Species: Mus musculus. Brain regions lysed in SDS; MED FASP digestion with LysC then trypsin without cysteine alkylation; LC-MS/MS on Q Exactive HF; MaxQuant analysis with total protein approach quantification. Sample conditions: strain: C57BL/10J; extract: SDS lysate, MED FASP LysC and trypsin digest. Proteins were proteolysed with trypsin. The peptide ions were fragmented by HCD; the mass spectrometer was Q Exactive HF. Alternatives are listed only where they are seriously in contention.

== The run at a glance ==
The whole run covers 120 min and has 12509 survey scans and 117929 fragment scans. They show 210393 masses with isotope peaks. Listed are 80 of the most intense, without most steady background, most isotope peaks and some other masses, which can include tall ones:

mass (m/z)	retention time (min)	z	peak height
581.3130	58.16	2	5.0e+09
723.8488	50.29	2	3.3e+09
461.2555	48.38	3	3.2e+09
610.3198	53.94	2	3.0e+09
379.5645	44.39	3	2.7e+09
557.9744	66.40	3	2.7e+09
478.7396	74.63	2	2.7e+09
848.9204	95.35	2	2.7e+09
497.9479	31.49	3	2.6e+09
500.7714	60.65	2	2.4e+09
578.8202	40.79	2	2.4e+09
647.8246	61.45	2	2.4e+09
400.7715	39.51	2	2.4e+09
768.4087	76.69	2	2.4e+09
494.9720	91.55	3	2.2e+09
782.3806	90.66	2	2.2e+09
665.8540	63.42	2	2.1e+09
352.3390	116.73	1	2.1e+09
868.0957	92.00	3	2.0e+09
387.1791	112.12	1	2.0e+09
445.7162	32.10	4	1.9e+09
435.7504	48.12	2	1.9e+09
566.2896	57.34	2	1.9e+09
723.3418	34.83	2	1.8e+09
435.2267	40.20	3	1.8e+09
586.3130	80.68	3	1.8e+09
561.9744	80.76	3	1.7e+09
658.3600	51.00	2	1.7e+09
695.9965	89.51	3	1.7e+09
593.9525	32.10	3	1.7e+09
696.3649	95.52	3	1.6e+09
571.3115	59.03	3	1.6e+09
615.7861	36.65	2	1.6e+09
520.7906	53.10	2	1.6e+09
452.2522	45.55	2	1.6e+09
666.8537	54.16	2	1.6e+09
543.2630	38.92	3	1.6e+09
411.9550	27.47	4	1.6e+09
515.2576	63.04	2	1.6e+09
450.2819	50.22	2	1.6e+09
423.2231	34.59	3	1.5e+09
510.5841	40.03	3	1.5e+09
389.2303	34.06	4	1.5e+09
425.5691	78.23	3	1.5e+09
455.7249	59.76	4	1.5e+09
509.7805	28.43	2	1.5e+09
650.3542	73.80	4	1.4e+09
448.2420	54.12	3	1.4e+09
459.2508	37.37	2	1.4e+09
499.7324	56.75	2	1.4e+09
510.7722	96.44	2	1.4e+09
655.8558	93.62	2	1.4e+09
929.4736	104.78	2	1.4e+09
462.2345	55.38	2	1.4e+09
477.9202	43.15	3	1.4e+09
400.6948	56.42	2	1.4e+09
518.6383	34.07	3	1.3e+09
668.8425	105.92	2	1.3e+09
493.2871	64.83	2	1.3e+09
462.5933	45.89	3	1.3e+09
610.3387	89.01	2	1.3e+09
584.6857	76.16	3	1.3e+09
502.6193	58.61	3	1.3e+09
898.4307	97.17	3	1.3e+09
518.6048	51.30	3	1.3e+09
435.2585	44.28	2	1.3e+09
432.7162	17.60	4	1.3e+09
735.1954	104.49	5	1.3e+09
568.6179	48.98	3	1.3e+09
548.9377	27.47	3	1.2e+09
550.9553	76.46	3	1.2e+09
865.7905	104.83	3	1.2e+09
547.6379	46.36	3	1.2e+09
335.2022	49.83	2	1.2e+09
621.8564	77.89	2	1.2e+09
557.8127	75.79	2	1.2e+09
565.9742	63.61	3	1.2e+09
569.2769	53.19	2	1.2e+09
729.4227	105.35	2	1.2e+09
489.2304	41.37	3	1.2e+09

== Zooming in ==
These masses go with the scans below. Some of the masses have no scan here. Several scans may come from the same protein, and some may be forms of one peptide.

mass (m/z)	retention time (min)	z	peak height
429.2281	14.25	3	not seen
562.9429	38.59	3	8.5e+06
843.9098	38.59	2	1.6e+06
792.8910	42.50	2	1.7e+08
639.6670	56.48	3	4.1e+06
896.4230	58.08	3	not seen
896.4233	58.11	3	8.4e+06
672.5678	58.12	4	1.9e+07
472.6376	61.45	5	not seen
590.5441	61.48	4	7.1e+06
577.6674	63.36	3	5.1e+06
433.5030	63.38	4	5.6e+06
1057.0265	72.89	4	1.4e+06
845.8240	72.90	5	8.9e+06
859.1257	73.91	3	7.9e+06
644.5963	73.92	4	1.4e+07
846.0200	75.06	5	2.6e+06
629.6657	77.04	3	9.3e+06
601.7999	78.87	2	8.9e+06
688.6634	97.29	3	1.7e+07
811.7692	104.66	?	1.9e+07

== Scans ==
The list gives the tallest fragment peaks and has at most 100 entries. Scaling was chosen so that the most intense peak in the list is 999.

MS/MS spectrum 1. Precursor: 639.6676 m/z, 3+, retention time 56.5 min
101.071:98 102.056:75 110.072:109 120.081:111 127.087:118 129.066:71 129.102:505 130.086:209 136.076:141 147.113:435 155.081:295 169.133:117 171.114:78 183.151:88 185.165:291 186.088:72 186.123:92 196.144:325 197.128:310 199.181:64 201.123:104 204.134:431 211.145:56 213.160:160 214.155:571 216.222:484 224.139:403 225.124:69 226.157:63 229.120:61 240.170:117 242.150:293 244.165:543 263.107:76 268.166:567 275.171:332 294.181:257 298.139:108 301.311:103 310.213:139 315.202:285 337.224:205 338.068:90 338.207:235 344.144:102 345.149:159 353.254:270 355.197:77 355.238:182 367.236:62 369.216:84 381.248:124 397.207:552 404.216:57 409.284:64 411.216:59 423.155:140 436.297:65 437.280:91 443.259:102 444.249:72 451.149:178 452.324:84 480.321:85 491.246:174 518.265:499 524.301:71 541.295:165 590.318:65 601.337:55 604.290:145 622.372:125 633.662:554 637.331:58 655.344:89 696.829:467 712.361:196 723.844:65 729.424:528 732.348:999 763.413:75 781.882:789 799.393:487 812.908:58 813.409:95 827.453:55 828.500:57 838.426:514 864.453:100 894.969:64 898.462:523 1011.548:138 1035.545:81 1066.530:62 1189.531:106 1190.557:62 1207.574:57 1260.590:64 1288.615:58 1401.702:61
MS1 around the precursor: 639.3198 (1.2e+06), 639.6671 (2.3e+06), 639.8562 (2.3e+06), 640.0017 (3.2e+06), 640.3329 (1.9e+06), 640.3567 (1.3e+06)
Matched peaks: y1 at 147.11, y2 at 204.13, y3 at 275.17, y4 at 404.22, y5 at 491.25, y6 at 590.32, y10 2+ at 518.27, y12 at 1207.57, y12 2+ at 604.29, y14 2+ at 696.83, y15 2+ at 732.35, y16 2+ at 781.88, y17 2+ at 838.43, y18 2+ at 894.97, b2 at 242.15, b3 at 355.24, y1-H2O at 129.10, y1-NH3 at 130.09, y2-H2O at 186.12, y12-NH3 at 1190.56, y13-H2O at 1260.59, b2-H2O at 224.14, b2-NH3 at 225.12, b3-H2O at 337.22, b3-NH3 at 338.21, b4-NH3 at 437.28, b9-H2O at 864.45, b13-H2O 2+ at 655.34, b16-H2O 2+ at 812.91, a1 at 101.07, a2 at 214.16, prec-H2O 3+ at 633.66, internal-AG at 129.07, internal-VA at 171.11, internal-IV-CO at 185.17, internal-AN at 186.09, internal-IV at 213.16, immonium E at 102.06, b16-H2O 2+ isotope at 813.41
Leading candidate: QLIVANAGDSRCVVSEAGK (almost certain)
Source protein: Protein phosphatase 1G (Ppm1g, Q61074)

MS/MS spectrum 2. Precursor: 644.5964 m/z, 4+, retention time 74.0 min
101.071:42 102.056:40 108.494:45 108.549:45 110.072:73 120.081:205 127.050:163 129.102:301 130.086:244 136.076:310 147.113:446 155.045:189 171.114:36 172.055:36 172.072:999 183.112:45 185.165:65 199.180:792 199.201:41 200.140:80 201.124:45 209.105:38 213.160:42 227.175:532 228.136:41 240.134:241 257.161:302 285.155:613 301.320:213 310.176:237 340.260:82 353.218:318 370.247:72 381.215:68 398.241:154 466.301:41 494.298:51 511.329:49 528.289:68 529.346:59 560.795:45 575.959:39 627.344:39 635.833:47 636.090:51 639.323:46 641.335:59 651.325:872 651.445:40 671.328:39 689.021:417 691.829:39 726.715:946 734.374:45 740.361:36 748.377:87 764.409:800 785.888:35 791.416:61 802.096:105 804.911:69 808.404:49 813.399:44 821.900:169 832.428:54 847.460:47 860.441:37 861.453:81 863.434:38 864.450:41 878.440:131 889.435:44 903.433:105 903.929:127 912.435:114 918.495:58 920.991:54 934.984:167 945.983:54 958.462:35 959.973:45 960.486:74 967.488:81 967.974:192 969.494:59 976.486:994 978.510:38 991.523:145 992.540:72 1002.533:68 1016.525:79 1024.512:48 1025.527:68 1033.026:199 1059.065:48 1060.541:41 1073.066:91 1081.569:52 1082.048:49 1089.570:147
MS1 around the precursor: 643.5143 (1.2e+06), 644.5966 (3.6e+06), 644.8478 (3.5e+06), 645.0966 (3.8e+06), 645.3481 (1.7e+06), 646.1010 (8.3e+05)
Matched peaks: y1 at 147.11, y2 at 310.18, y8 2+ at 528.29, y10 2+ at 641.34, y14 2+ at 863.43, y14 3+ at 575.96, y16 2+ at 976.49, y16 3+ at 651.33, y17 2+ at 1033.03, y17 3+ at 689.02, y18 2+ at 1089.57, y18 3+ at 726.72, y19 3+ at 764.41, b2 at 172.07, b3 at 285.16, b4 at 398.24, b5 at 511.33, y1-H2O at 129.10, y1-NH3 at 130.09, y16-H2O 2+ at 967.49, y16-NH3 2+ at 967.97, y17-NH3 2+ at 1024.51, b2-NH3 at 155.05, b4-NH3 at 381.22, b5-NH3 at 494.30, a3 at 257.16, a4 at 370.25, internal-II-CO at 199.18, internal-NI-CO at 200.14, internal-II at 227.18, internal-NI at 228.14, internal-IIL at 340.26, immonium E at 102.06, immonium F at 120.08, immonium Y at 136.08
Leading candidate: GNIILIPERSNSPENTRNIFYK (highly likely)
Source protein: Phospholipid phosphatase-related protein type 4 (Plppr4, Q7TME0)

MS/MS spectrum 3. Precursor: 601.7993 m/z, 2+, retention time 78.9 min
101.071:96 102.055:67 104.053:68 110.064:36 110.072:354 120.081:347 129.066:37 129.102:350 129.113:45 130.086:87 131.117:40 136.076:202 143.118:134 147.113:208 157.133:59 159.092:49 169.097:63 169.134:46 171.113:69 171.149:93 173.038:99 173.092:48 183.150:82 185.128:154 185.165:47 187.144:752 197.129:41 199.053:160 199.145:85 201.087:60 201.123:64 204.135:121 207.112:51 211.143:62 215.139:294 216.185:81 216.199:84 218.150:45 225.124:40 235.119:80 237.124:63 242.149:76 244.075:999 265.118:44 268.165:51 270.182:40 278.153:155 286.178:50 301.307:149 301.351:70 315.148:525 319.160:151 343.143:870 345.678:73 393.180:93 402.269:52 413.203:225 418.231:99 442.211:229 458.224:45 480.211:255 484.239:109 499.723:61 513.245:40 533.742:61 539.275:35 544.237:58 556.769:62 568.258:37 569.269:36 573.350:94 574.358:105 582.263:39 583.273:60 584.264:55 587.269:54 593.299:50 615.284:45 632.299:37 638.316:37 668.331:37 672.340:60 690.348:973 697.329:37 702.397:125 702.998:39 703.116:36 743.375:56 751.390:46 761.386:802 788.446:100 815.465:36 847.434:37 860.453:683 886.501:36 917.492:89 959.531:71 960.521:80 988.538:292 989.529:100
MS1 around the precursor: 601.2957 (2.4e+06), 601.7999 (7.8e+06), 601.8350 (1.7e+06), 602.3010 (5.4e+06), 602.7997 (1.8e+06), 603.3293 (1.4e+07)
Matched peaks: no ion series assigned
Leading candidate: unidentified

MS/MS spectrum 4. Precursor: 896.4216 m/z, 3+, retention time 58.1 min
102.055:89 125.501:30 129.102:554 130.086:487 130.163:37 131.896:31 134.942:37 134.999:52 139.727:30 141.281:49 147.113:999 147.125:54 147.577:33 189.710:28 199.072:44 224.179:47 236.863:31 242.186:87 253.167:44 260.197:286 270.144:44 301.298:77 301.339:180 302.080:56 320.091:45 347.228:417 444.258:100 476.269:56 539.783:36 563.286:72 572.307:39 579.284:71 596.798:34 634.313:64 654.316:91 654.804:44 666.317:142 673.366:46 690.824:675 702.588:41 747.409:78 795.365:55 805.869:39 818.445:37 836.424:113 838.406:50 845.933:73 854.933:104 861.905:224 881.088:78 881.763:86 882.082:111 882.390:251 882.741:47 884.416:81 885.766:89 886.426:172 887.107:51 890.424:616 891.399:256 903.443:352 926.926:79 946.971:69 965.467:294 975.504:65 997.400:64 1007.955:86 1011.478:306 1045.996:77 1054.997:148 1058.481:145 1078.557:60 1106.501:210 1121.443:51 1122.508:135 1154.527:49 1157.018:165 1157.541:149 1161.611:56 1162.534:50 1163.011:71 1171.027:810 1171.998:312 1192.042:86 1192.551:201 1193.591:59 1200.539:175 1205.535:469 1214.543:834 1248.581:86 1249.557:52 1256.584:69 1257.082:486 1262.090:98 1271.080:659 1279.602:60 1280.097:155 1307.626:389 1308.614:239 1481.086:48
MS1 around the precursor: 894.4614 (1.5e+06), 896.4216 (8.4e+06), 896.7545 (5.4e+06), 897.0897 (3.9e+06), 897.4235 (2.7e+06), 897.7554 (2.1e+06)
Matched peaks: y1 at 147.11, y2 at 260.20, y3 at 347.23, y4 at 476.27, y5 at 579.28, y6 at 666.32, y7 at 795.37, y8 at 882.39, y9 at 997.40, y12 2+ at 690.82, y15 2+ at 861.91, y17 2+ at 1007.96, y18 2+ at 1058.48, y19 2+ at 1122.51, y20 2+ at 1200.54, y21 2+ at 1257.08, y21 3+ at 838.41, b4 at 444.26, b5 at 572.31, b6 at 673.37, b7 at 836.42, b8 at 965.47, b9 at 1078.56, b9 2+ at 539.78, b10 2+ at 596.80, b11 at 1307.63, b11 2+ at 654.32, b14 2+ at 845.93, b15 2+ at 903.44, b16 2+ at 946.97, b17 2+ at 1011.48, b18 2+ at 1055.00, b19 2+ at 1106.50, b20 2+ at 1171.03, b21 2+ at 1214.54, b22 2+ at 1271.08, y1-H2O at 129.10, y1-NH3 at 130.09, y2-H2O at 242.19, y11-H2O at 1249.56, y20-NH3 2+ at 1192.04, y21-NH3 2+ at 1248.58, b3-H2O at 270.14, b18-H2O 2+ at 1046.00, b21-H2O 2+ at 1205.54, b22-H2O 2+ at 1262.09, prec-H2O 3+ at 890.42, internal-ESC-H2O at 302.08, internal-ESC at 320.09, immonium E at 102.06, y20-NH3 2+ isotope at 1192.55
Leading candidate: SSLRQTYELNDLNRDSESCESLK (almost certain)
Source protein: Phospholipid phosphatase-related protein type 4 (Plppr4, Q7TME0)

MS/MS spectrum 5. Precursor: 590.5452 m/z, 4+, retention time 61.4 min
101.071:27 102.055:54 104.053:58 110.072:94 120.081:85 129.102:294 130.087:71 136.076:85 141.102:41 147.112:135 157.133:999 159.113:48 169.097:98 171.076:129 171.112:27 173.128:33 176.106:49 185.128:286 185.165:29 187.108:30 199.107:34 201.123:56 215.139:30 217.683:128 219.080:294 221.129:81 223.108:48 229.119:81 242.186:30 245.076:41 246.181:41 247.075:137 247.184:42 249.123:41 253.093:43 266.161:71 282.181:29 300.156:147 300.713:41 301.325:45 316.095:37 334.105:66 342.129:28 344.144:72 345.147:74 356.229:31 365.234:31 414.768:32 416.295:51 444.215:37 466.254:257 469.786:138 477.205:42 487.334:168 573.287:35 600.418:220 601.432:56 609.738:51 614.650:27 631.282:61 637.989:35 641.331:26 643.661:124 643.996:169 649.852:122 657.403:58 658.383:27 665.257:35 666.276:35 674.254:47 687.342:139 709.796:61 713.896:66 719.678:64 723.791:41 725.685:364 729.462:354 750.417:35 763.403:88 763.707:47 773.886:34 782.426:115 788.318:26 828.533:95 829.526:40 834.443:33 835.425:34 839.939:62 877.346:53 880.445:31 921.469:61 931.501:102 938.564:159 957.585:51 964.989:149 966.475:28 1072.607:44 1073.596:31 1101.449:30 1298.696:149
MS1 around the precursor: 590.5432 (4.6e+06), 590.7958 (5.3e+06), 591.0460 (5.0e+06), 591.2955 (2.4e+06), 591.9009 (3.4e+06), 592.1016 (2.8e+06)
Matched peaks: y1 at 147.11, y3 at 416.30, y4 at 487.33, y5 at 600.42, y5 2+ at 300.71, y6 at 729.46, y6 2+ at 365.23, y7 at 828.53, y7 2+ at 414.77, y9 at 1072.61, y11 at 1298.70, y11 2+ at 649.85, y12 2+ at 713.90, y13 2+ at 782.43, y14 2+ at 839.94, y15 2+ at 921.47, y15 3+ at 614.65, y16 2+ at 964.99, y16 3+ at 643.66, y17 3+ at 687.34, y18 3+ at 725.69, b2 at 185.13, b3 at 300.16, y1-H2O at 129.10, y1-NH3 at 130.09, y2-H2O at 242.19, y6-H2O 2+ at 356.23, y11-NH3 2+ at 641.33, a2 at 157.13, internal-LD-CO at 201.12, internal-MS at 219.08, internal-LD at 229.12, internal-ED at 245.08, internal-DM at 247.08, internal-DH at 253.09, internal-HK at 266.16, internal-DMS-H2O at 316.10, internal-DMS at 334.11, internal-PED at 342.13, internal-DEV at 344.14, immonium E at 102.06, immonium M at 104.05, immonium H at 110.07, immonium Y at 136.08, y16 3+ isotope at 644.00
Leading candidate: ALDMSYDHKPEDEVELARIK (almost certain)
Source protein: Protein phosphatase 1G (Ppm1g, Q61074)

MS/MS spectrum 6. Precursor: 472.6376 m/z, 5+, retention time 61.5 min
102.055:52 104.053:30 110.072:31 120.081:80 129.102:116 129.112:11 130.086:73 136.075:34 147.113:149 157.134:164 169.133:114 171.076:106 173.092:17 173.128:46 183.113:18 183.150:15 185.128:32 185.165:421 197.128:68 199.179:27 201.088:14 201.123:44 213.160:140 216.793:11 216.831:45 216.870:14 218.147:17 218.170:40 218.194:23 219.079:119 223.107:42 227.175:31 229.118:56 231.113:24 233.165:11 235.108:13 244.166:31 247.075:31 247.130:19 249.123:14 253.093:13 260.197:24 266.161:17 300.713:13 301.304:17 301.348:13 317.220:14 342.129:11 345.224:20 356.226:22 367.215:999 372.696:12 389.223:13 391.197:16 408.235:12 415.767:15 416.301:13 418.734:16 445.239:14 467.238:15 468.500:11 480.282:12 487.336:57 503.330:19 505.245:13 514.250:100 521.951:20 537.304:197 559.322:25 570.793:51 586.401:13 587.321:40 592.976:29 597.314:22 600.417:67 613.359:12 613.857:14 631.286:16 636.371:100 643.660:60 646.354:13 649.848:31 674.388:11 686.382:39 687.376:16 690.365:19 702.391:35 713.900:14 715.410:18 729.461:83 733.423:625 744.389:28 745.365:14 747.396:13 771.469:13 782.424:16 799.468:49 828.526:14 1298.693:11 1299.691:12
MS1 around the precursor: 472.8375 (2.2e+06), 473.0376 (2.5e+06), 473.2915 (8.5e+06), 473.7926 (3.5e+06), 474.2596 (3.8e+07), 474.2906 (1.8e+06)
Same neutral mass as scan 5, in a different charge state and at about the same time. Recurring here: that scan's y5 2+, y6, y7, y11, y11 2+, y12 2+, y13 2+ and y16 3+.
Matched peaks: y1 at 147.11, y2 at 260.20, y3 at 416.30, y4 at 487.34, y5 at 600.42, y5 2+ at 300.71, y6 at 729.46, y7 at 828.53, y11 at 1298.69, y11 2+ at 649.85, y12 2+ at 713.90, y13 2+ at 782.42, y13 3+ at 521.95, y16 3+ at 643.66, b2 at 185.13, y1-H2O at 129.10, y1-NH3 at 130.09, y6-H2O 2+ at 356.23, a2 at 157.13, immonium E at 102.06, immonium M at 104.05, immonium H at 110.07, immonium R at 129.11, immonium Y at 136.08, y11 isotope at 1299.69
Leading candidate: ALDMSYDHKPEDEVELARIK (almost certain)
Source protein: Protein phosphatase 1G (Ppm1g, Q61074)
Likely co-fragmented peptide: LVPVGYGIK, charge 2, m/z 473.29; its peaks: b2 at 213.16, y3 at 317.22, y4 at 480.28, y5 at 537.30, y6 at 636.37, b7 at 686.38, y7 at 733.42, b8 at 799.47

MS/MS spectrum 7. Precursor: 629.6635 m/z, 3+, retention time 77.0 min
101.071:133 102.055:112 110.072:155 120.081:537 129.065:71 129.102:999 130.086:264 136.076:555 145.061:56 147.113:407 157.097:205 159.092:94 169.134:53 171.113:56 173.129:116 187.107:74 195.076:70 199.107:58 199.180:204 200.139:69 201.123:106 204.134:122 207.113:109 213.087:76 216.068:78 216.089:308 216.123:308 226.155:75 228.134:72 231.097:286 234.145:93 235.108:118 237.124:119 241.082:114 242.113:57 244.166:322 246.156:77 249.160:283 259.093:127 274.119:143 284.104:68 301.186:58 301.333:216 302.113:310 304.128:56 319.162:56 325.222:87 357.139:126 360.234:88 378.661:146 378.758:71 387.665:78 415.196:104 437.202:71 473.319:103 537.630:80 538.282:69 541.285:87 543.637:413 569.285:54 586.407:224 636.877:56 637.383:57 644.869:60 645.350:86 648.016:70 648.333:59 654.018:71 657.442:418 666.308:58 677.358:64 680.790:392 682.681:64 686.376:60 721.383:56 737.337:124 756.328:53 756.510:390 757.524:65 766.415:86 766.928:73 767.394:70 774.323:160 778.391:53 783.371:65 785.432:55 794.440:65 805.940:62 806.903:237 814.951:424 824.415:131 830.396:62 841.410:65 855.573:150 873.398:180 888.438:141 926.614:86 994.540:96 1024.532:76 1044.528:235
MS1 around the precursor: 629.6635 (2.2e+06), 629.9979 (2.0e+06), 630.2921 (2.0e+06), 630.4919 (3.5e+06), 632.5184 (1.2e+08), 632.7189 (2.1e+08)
Matched peaks: y1 at 147.11, y2 at 204.13, y3 at 360.23, y4 at 473.32, y5 at 586.41, y6 at 657.44, y7 at 756.51, y7 2+ at 378.76, y8 at 855.57, y9 at 926.61, y13 2+ at 636.88, y17 2+ at 814.95, y17 3+ at 543.64, b2 at 259.09, y1-H2O at 129.10, y1-NH3 at 130.09, y2-NH3 at 187.11, y17-H2O 2+ at 805.94, b2-H2O at 241.08, a1 at 102.06, a2 at 231.10, internal-PGS at 242.11, internal-PGSD at 357.14, y13 2+ isotope at 637.38
Leading candidate: EEPGSDSGTTAVVALIRGK (almost certain)
Source protein: Protein phosphatase 1G (Ppm1g, Q61074)

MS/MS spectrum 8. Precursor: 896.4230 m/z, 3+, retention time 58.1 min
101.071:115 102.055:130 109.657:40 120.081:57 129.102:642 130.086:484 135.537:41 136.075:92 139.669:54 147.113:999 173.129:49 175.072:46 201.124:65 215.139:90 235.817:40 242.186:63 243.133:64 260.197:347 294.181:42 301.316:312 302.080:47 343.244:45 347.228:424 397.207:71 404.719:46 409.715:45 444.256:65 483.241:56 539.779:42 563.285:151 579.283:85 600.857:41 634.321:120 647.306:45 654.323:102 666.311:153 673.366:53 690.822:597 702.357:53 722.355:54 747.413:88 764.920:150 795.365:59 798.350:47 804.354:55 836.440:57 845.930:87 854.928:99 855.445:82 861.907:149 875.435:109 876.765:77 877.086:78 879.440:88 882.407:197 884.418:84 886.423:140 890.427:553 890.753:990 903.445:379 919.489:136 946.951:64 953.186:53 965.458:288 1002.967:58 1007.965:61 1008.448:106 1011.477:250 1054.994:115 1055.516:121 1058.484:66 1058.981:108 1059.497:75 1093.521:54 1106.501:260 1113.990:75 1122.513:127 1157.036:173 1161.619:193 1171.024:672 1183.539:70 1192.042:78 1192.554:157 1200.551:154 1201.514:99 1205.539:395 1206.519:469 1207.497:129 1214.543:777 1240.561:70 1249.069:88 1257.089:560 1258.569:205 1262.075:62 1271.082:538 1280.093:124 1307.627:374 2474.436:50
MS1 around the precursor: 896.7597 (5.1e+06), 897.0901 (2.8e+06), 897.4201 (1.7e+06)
Same precursor as scan 4 and at about the same time. The peaks in common include that scan's y7, y12 2+, y15 2+, y17 2+, y18 2+, y19 2+, y20 2+ and y21 2+.
Matched peaks: y1 at 147.11, y2 at 260.20, y3 at 347.23, y5 at 579.28, y6 at 666.31, y7 at 795.37, y12 2+ at 690.82, y15 2+ at 861.91, y17 2+ at 1007.97, y18 2+ at 1058.48, y19 2+ at 1122.51, y20 2+ at 1200.55, y21 2+ at 1257.09, b2 at 175.07, b4 at 444.26, b6 at 673.37, b7 at 836.44, b8 at 965.46, b8 2+ at 483.24, b9 2+ at 539.78, b11 at 1307.63, b11 2+ at 654.32, b14 2+ at 845.93, b15 2+ at 903.45, b16 2+ at 946.95, b17 2+ at 1011.48, b18 2+ at 1054.99, b19 2+ at 1106.50, b20 2+ at 1171.02, b21 2+ at 1214.54, b22 2+ at 1271.08, y1-H2O at 129.10, y1-NH3 at 130.09, y2-H2O at 242.19, y19-NH3 2+ at 1113.99, y20-NH3 2+ at 1192.04, b7-H2O 2+ at 409.72, b12-NH3 2+ at 702.36, b17-NH3 2+ at 1002.97, b21-H2O 2+ at 1205.54, b22-H2O 2+ at 1262.08, prec-H2O 3+ at 890.43, prec-NH3 3+ at 890.75, internal-SL-CO at 173.13, internal-SL at 201.12, internal-EL-CO at 215.14, internal-EL at 243.13, immonium Q at 101.07, immonium E at 102.06, immonium Y at 136.08, y18 2+ isotope at 1058.98
Leading candidate: SSLRQTYELNDLNRDSESCESLK (almost certain)
Source protein: Phospholipid phosphatase-related protein type 4 (Plppr4, Q7TME0)

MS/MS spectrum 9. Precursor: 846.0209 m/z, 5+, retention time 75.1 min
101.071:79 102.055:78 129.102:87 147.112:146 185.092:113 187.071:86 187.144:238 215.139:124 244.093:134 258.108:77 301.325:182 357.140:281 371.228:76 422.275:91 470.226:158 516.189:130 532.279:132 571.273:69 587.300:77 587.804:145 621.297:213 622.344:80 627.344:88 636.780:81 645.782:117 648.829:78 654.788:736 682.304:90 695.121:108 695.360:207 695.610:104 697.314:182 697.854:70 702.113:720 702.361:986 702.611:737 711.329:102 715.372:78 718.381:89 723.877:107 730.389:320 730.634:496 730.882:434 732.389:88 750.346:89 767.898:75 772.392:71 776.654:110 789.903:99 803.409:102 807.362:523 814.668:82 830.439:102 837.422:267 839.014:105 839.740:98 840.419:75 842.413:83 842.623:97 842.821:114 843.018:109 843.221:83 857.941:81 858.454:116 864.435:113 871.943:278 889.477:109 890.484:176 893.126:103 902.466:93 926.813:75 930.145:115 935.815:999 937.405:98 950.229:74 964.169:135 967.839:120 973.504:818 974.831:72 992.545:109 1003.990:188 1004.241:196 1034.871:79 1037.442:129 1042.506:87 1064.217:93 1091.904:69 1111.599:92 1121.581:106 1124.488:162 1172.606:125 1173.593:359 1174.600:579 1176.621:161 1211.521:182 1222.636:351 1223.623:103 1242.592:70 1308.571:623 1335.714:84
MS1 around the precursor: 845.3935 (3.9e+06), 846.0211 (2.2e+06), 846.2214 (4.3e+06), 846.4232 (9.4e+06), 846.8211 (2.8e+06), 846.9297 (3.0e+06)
Matched peaks: y1 at 147.11, y6 at 621.30, y7 at 750.35, y8 at 807.36, y10 at 1037.44, y11 at 1124.49, y12 at 1211.52, y13 at 1308.57, y13 2+ at 654.79, y14 2+ at 711.33, y23 2+ at 1242.59, b2 at 215.14, b6 at 697.31, b14 2+ at 767.90, b15 2+ at 803.41, b16 2+ at 871.94, b19 2+ at 1042.51, b24 3+ at 893.13, b25 3+ at 935.82, b26 3+ at 973.50, b28 3+ at 1034.87, y1-H2O at 129.10, y13-H2O 2+ at 645.78, a2 at 187.14, prec-H2O 5+ at 842.41, prec-NH3 5+ at 842.62, internal-GEG at 244.09, immonium Q at 101.07, immonium E at 102.06, prec-NH3 5+ isotope at 842.82, prec-NH3 5+ 2nd isotope at 843.02, prec-NH3 5+ 3rd isotope at 843.22
Leading candidate: TLTDHEPSGIVRVEAHPEN(deam)NRPIIQIPSSTEGEGSGSWK (more likely than not) / TLTDHEPSGIVRVEAHPENN(deam)RPIIQIPSSTEGEGSGSWK (less likely)
The doubt is over which residue is modified.
Source protein: Phospholipid phosphatase-related protein type 4 (Plppr4, Q7TME0), if the peptide is right

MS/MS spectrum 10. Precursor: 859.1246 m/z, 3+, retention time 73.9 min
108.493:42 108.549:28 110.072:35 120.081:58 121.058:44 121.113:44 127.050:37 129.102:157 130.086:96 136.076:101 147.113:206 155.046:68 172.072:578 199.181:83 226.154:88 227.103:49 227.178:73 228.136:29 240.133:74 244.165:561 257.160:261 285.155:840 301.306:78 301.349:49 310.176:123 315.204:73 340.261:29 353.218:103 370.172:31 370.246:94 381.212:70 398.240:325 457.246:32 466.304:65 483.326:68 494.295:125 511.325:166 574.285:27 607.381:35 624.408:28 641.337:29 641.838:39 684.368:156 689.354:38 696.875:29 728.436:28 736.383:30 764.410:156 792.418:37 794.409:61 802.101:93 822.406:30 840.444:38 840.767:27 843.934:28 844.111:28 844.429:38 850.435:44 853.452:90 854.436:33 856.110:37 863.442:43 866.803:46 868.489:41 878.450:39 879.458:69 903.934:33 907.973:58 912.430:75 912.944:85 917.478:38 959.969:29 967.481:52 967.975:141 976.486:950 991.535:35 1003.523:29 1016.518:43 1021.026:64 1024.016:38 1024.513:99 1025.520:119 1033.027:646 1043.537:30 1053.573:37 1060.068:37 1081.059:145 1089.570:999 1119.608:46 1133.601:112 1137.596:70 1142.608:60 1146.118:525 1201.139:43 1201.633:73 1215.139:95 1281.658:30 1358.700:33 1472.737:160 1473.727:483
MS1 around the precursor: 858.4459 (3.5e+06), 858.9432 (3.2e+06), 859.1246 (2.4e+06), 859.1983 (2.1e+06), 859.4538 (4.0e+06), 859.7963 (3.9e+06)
The same neutral mass as scan 2, at another charge and at about the same time. Shared peaks include scan 2's y1, y2, y10 2+, y14 2+, y16 2+, y17 2+, y18 2+ and y19 3+.
Matched peaks: y1 at 147.11, y2 at 310.18, y3 at 457.25, y5 at 684.37, y10 at 1281.66, y10 2+ at 641.34, y14 2+ at 863.44, y16 2+ at 976.49, y17 2+ at 1033.03, y18 2+ at 1089.57, y19 2+ at 1146.12, y19 3+ at 764.41, y20 3+ at 802.10, b2 at 172.07, b3 at 285.16, b4 at 398.24, b5 at 511.33, b6 at 624.41, b18 2+ at 1003.52, b19 2+ at 1060.07, b20 2+ at 1133.60, b21 2+ at 1215.14, y1-H2O at 129.10, y1-NH3 at 130.09, y14-H2O 2+ at 854.44, y16-H2O 2+ at 967.48, y16-NH3 2+ at 967.98, y17-H2O 2+ at 1024.02, y17-NH3 2+ at 1024.51, y18-NH3 2+ at 1081.06, y19-NH3 2+ at 1137.60, b2-NH3 at 155.05, b4-NH3 at 381.21, b5-NH3 at 494.30, b6-NH3 at 607.38, a3 at 257.16, a4 at 370.25, a5 at 483.33, prec-NH3 3+ at 853.45, internal-II-CO at 199.18, internal-PE at 227.10, internal-II at 227.18, internal-NI at 228.14, internal-IIL at 340.26, immonium F at 120.08, immonium Y at 136.08, y10 2+ isotope at 641.84
Leading candidate: GNIILIPERSNSPENTRNIFYK (almost certain)
Source protein: Phospholipid phosphatase-related protein type 4 (Plppr4, Q7TME0)

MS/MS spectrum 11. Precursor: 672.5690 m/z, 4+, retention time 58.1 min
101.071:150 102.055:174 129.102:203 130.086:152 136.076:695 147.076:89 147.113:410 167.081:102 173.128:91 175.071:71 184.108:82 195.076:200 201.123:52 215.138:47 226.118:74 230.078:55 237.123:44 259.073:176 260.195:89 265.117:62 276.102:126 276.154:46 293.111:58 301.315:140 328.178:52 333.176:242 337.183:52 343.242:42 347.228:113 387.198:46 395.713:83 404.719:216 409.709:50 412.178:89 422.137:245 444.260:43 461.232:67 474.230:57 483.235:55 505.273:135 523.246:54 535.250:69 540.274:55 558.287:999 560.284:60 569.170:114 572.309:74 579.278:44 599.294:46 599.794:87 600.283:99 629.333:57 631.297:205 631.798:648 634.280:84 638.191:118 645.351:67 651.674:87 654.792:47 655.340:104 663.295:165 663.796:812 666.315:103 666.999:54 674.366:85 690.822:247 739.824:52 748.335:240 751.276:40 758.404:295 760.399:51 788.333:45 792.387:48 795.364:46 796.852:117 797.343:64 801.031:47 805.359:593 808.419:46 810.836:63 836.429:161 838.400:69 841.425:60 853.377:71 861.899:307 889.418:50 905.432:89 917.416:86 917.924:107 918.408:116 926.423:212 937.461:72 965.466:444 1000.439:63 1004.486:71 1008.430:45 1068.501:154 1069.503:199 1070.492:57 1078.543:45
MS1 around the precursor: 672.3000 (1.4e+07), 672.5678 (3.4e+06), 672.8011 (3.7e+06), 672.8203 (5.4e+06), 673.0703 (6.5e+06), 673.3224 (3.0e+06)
Same neutral mass as scan 8, in a different charge state and at about the same time. Shared peaks include scan 8's y1, y2, y3, y5, y6, y7, y12 2+ and y15 2+.
Matched peaks: y1 at 147.11, y2 at 260.20, y3 at 347.23, y5 at 579.28, y6 at 666.32, y7 at 795.36, y11 2+ at 634.28, y12 2+ at 690.82, y13 2+ at 748.34, y14 2+ at 805.36, y15 2+ at 861.90, y16 2+ at 926.42, y21 3+ at 838.40, b2 at 175.07, b4 at 444.26, b5 at 572.31, b6 2+ at 337.18, b7 at 836.43, b8 at 965.47, b8 2+ at 483.24, b9 at 1078.54, y1-H2O at 129.10, y1-NH3 at 130.09, y13-NH3 2+ at 739.82, y14-NH3 2+ at 796.85, y15-NH3 2+ at 853.38, y16-H2O 2+ at 917.42, b6-H2O 2+ at 328.18, b7-H2O 2+ at 409.71, b8-H2O 2+ at 474.23, a2 at 147.08, immonium Q at 101.07, immonium E at 102.06, immonium Y at 136.08, y16-H2O 2+ isotope at 917.92
Leading candidate: SSLRQTYELNDLNRDSESCESLK (almost certain)
Source protein: Phospholipid phosphatase-related protein type 4 (Plppr4, Q7TME0)
Likely co-fragmented peptide: QM(ox)YM(ox)SLPQGEK, charge 2, m/z 672.30; its peaks: b2 at 276.10, y2 at 276.15, y3 at 333.18, y4 at 461.23, y5 at 558.29, y7 at 758.40, y8 at 905.43, y9 at 1068.50

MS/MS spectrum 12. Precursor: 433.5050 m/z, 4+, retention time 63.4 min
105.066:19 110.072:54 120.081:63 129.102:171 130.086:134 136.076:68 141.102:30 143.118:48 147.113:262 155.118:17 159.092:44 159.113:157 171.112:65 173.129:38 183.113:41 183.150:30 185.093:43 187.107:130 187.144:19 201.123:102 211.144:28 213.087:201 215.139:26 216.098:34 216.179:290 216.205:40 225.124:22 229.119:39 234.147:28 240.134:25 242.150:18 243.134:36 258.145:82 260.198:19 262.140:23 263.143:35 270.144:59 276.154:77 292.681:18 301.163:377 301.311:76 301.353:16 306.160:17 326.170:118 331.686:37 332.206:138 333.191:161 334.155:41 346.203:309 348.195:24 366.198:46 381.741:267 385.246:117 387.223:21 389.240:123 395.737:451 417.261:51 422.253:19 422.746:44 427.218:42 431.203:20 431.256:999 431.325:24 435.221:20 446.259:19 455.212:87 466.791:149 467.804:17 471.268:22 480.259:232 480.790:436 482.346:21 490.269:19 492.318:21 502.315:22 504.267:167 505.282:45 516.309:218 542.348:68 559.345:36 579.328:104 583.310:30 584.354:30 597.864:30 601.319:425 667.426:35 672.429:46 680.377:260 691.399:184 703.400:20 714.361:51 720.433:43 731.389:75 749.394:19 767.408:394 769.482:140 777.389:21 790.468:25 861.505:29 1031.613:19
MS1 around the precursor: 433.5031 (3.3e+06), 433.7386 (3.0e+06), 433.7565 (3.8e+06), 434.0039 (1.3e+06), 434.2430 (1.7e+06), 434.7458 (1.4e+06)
Matched peaks: y1 at 147.11, y2 at 276.15, y3 at 389.24, y4 at 504.27, y5 at 601.32, y5 2+ at 301.16, y9 2+ at 471.27, b2 at 171.11, b6 at 691.40, b6 2+ at 346.20, b7 at 790.47, b7 2+ at 395.74, b8 at 861.51, b8 2+ at 431.26, b9 2+ at 480.79, b10 at 1031.61, b10 2+ at 516.31, y1-H2O at 129.10, y1-NH3 at 130.09, y2-H2O at 258.15, y5-H2O at 583.31, b7-NH3 2+ at 387.22, b8-H2O 2+ at 422.25, b8-NH3 2+ at 422.75, a2 at 143.12, internal-PD-CO at 185.09, internal-DL-CO at 201.12, internal-PD at 213.09, internal-LE-CO at 215.14, internal-LE-H2O at 225.12, internal-DL at 229.12, internal-AVA at 242.15, internal-LE at 243.13, internal-PDL at 326.17, internal-PDLE at 455.21, immonium H at 110.07
Leading candidate: LGRLNHVAVAVPDLEK (almost certain)
Source protein: Methylmalonyl-CoA epimerase, mitochondrial (Mcee, Q9D1I5)

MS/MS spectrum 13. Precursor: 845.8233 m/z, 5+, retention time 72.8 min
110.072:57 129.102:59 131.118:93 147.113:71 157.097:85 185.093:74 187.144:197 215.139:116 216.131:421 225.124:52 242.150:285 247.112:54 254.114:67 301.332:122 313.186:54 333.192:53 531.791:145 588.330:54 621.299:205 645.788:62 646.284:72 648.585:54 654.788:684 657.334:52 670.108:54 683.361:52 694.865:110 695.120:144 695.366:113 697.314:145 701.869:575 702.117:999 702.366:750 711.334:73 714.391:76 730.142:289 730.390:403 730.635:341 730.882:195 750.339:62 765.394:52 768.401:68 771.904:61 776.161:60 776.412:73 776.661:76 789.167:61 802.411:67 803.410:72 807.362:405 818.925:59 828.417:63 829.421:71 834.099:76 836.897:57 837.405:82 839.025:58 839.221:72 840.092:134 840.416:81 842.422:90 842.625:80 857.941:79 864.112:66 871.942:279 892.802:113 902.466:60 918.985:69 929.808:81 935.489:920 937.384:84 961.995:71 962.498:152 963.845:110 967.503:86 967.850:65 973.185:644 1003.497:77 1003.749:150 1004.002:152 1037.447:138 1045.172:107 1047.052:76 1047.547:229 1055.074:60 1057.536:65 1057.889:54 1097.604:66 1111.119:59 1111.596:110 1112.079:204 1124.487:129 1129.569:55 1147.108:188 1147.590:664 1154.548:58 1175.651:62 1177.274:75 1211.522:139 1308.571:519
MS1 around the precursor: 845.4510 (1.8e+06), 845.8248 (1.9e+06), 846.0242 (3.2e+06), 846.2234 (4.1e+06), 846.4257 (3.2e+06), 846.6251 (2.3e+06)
Matched peaks: y1 at 147.11, y2 at 333.19, y6 at 621.30, y7 at 750.34, y8 at 807.36, y10 at 1037.45, y11 at 1124.49, y12 at 1211.52, y13 at 1308.57, y13 2+ at 654.79, y14 2+ at 711.33, y23 3+ at 828.42, b2 at 215.14, b6 at 697.31, b15 2+ at 803.41, b16 2+ at 871.94, b24 3+ at 892.80, b25 3+ at 935.49, b26 3+ at 973.19, y1-H2O at 129.10, y13-H2O 2+ at 645.79, y13-NH3 2+ at 646.28, b13-NH3 2+ at 694.87, a2 at 187.14, prec-NH3 5+ at 842.42, immonium H at 110.07, b13-NH3 2+ isotope at 695.37, prec-NH3 5+ isotope at 842.63
Leading candidate: TLTDHEPSGIVRVEAHPENNRPIIQIPSSTEGEGSGSWK (highly likely)
Source protein: Phospholipid phosphatase-related protein type 4 (Plppr4, Q7TME0)

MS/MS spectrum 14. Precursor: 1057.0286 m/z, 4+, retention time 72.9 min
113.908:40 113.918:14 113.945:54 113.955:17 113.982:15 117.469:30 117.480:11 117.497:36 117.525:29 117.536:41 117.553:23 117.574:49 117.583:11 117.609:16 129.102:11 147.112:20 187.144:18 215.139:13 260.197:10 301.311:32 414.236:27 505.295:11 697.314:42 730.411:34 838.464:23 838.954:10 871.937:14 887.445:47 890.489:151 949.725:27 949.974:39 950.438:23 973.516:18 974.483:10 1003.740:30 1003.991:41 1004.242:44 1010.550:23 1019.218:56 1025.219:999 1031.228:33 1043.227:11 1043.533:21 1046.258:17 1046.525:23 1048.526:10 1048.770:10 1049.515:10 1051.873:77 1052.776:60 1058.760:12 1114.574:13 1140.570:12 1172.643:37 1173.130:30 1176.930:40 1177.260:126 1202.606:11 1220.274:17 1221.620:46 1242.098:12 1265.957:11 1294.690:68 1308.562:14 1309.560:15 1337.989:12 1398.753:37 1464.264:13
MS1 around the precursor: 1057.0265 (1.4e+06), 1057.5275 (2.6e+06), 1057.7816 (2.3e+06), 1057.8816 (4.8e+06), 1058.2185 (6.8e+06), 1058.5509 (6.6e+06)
The same neutral mass as scan 13, in a different charge state and at about the same time. Shared peaks include scan 13's b2, b6, b16 2+, y1 and y13.
Matched peaks: y1 at 147.11, y13 at 1308.56, y23 2+ at 1242.10, y33 3+ at 1176.93, b2 at 215.14, b6 at 697.31, b16 2+ at 871.94, y1-H2O at 129.10, a2 at 187.14, prec-NH3 4+ at 1052.78, y33 3+ isotope at 1177.26, y13 isotope at 1309.56
Leading candidate: TLTDHEPSGIVRVEAHPENNRPIIQIPSSTEGEGSGSWK (about even)
Source protein: Phospholipid phosphatase-related protein type 4 (Plppr4, Q7TME0), if the peptide is right

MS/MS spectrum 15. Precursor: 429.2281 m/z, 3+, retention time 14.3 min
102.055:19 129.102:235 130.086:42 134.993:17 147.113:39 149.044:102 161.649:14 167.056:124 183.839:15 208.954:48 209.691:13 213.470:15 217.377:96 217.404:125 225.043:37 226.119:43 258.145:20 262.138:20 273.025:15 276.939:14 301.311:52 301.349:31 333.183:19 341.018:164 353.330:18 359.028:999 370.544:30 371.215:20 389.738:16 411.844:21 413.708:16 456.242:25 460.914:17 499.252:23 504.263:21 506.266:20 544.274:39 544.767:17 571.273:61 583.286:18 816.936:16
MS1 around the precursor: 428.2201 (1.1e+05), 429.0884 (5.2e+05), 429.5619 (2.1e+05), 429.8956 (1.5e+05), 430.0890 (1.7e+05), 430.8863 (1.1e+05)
Matched peaks: no ion series assigned
Leading candidate: no peptide assigned

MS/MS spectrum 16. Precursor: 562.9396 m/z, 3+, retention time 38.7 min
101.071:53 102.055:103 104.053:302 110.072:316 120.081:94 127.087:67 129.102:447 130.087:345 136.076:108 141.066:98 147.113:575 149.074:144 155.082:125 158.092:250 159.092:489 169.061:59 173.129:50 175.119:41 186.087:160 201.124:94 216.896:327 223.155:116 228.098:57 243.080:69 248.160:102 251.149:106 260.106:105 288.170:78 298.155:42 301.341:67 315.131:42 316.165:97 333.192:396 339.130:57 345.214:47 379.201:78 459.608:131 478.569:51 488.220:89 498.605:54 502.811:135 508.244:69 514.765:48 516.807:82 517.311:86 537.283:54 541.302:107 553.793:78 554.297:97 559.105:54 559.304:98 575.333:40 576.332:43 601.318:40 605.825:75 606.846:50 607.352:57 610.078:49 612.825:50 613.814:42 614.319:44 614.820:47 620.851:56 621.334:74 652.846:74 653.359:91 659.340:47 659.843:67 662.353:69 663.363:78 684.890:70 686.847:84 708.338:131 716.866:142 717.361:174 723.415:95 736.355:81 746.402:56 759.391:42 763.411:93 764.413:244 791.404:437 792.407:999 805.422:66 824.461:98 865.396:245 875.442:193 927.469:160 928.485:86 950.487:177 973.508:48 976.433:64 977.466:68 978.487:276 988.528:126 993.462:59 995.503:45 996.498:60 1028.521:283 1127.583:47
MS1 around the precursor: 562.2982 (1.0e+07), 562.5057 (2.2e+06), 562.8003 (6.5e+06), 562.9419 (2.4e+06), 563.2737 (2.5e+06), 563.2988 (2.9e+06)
Matched peaks: y1 at 147.11, y6 at 723.42, y7 at 824.46, y8 at 927.47, y9 at 1028.52, y9 2+ at 514.77, y10 at 1127.58, y11 2+ at 614.82, y13 2+ at 686.85, b2 at 186.09, b3 at 315.13, y1-H2O at 129.10, y1-NH3 at 130.09, b2-NH3 at 169.06, a2 at 158.09, immonium E at 102.06, immonium Y at 136.08
Leading candidate: NAEGSTVTCTGSIRYK (almost certain)
Source protein: Phospholipid phosphatase-related protein type 4 (Plppr4, Q7TME0)
Likely co-fragmented peptide: MQEDIEMTK, charge 2, m/z 562.75; its peaks: y2 at 248.16, b2 at 260.11, y3 at 379.20, y4 at 508.24, y6 at 736.36, y7 at 865.40, y8 at 993.46

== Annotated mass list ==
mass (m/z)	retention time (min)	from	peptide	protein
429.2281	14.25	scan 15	not assigned	-
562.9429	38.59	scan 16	NAEGSTVTCTGSIRYK	Plppr4
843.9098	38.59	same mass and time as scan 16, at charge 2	NAEGSTVTCTGSIRYK	Plppr4
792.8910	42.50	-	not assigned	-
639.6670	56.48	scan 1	QLIVANAGDSRCVVSEAGK	Ppm1g
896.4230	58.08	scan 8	SSLRQTYELNDLNRDSESCESLK	Plppr4
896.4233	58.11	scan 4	SSLRQTYELNDLNRDSESCESLK	Plppr4
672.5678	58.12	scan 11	SSLRQTYELNDLNRDSESCESLK	Plppr4
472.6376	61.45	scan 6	ALDMSYDHKPEDEVELARIK	Ppm1g
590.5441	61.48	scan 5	ALDMSYDHKPEDEVELARIK	Ppm1g
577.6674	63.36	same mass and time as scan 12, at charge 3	LGRLNHVAVAVPDLEK	Mcee
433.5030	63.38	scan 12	LGRLNHVAVAVPDLEK	Mcee
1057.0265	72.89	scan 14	TLTDHEPSGIVRVEAHPENNRPIIQIPSSTEGEGSGSWK (uncertain)	Plppr4, if the peptide is right
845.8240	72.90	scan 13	TLTDHEPSGIVRVEAHPENNRPIIQIPSSTEGEGSGSWK	Plppr4
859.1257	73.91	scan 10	GNIILIPERSNSPENTRNIFYK	Plppr4
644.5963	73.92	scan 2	GNIILIPERSNSPENTRNIFYK	Plppr4
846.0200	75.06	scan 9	TLTDHEPSGIVRVEAHPEN(deam)NRPIIQIPSSTEGEGSGSWK (uncertain)	Plppr4, if the peptide is right
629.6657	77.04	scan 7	EEPGSDSGTTAVVALIRGK	Ppm1g
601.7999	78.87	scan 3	not assigned	-
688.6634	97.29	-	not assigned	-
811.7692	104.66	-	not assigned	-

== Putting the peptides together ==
- Scans 1, 5, 6 and 7: 3 peptides of Protein phosphatase 1G (Ppm1g, Q61074). These scans cover residues 318-375 of its 542 residues.
- Scans 2, 4, 8, 10, 11, 13 and 16: 4 peptides of Phospholipid phosphatase-related protein type 4 (Plppr4, Q7TME0). These scans cover residues 597-651, 658-680 and 735-756 of its 766 residues. Scans 9 and 14 may belong here too.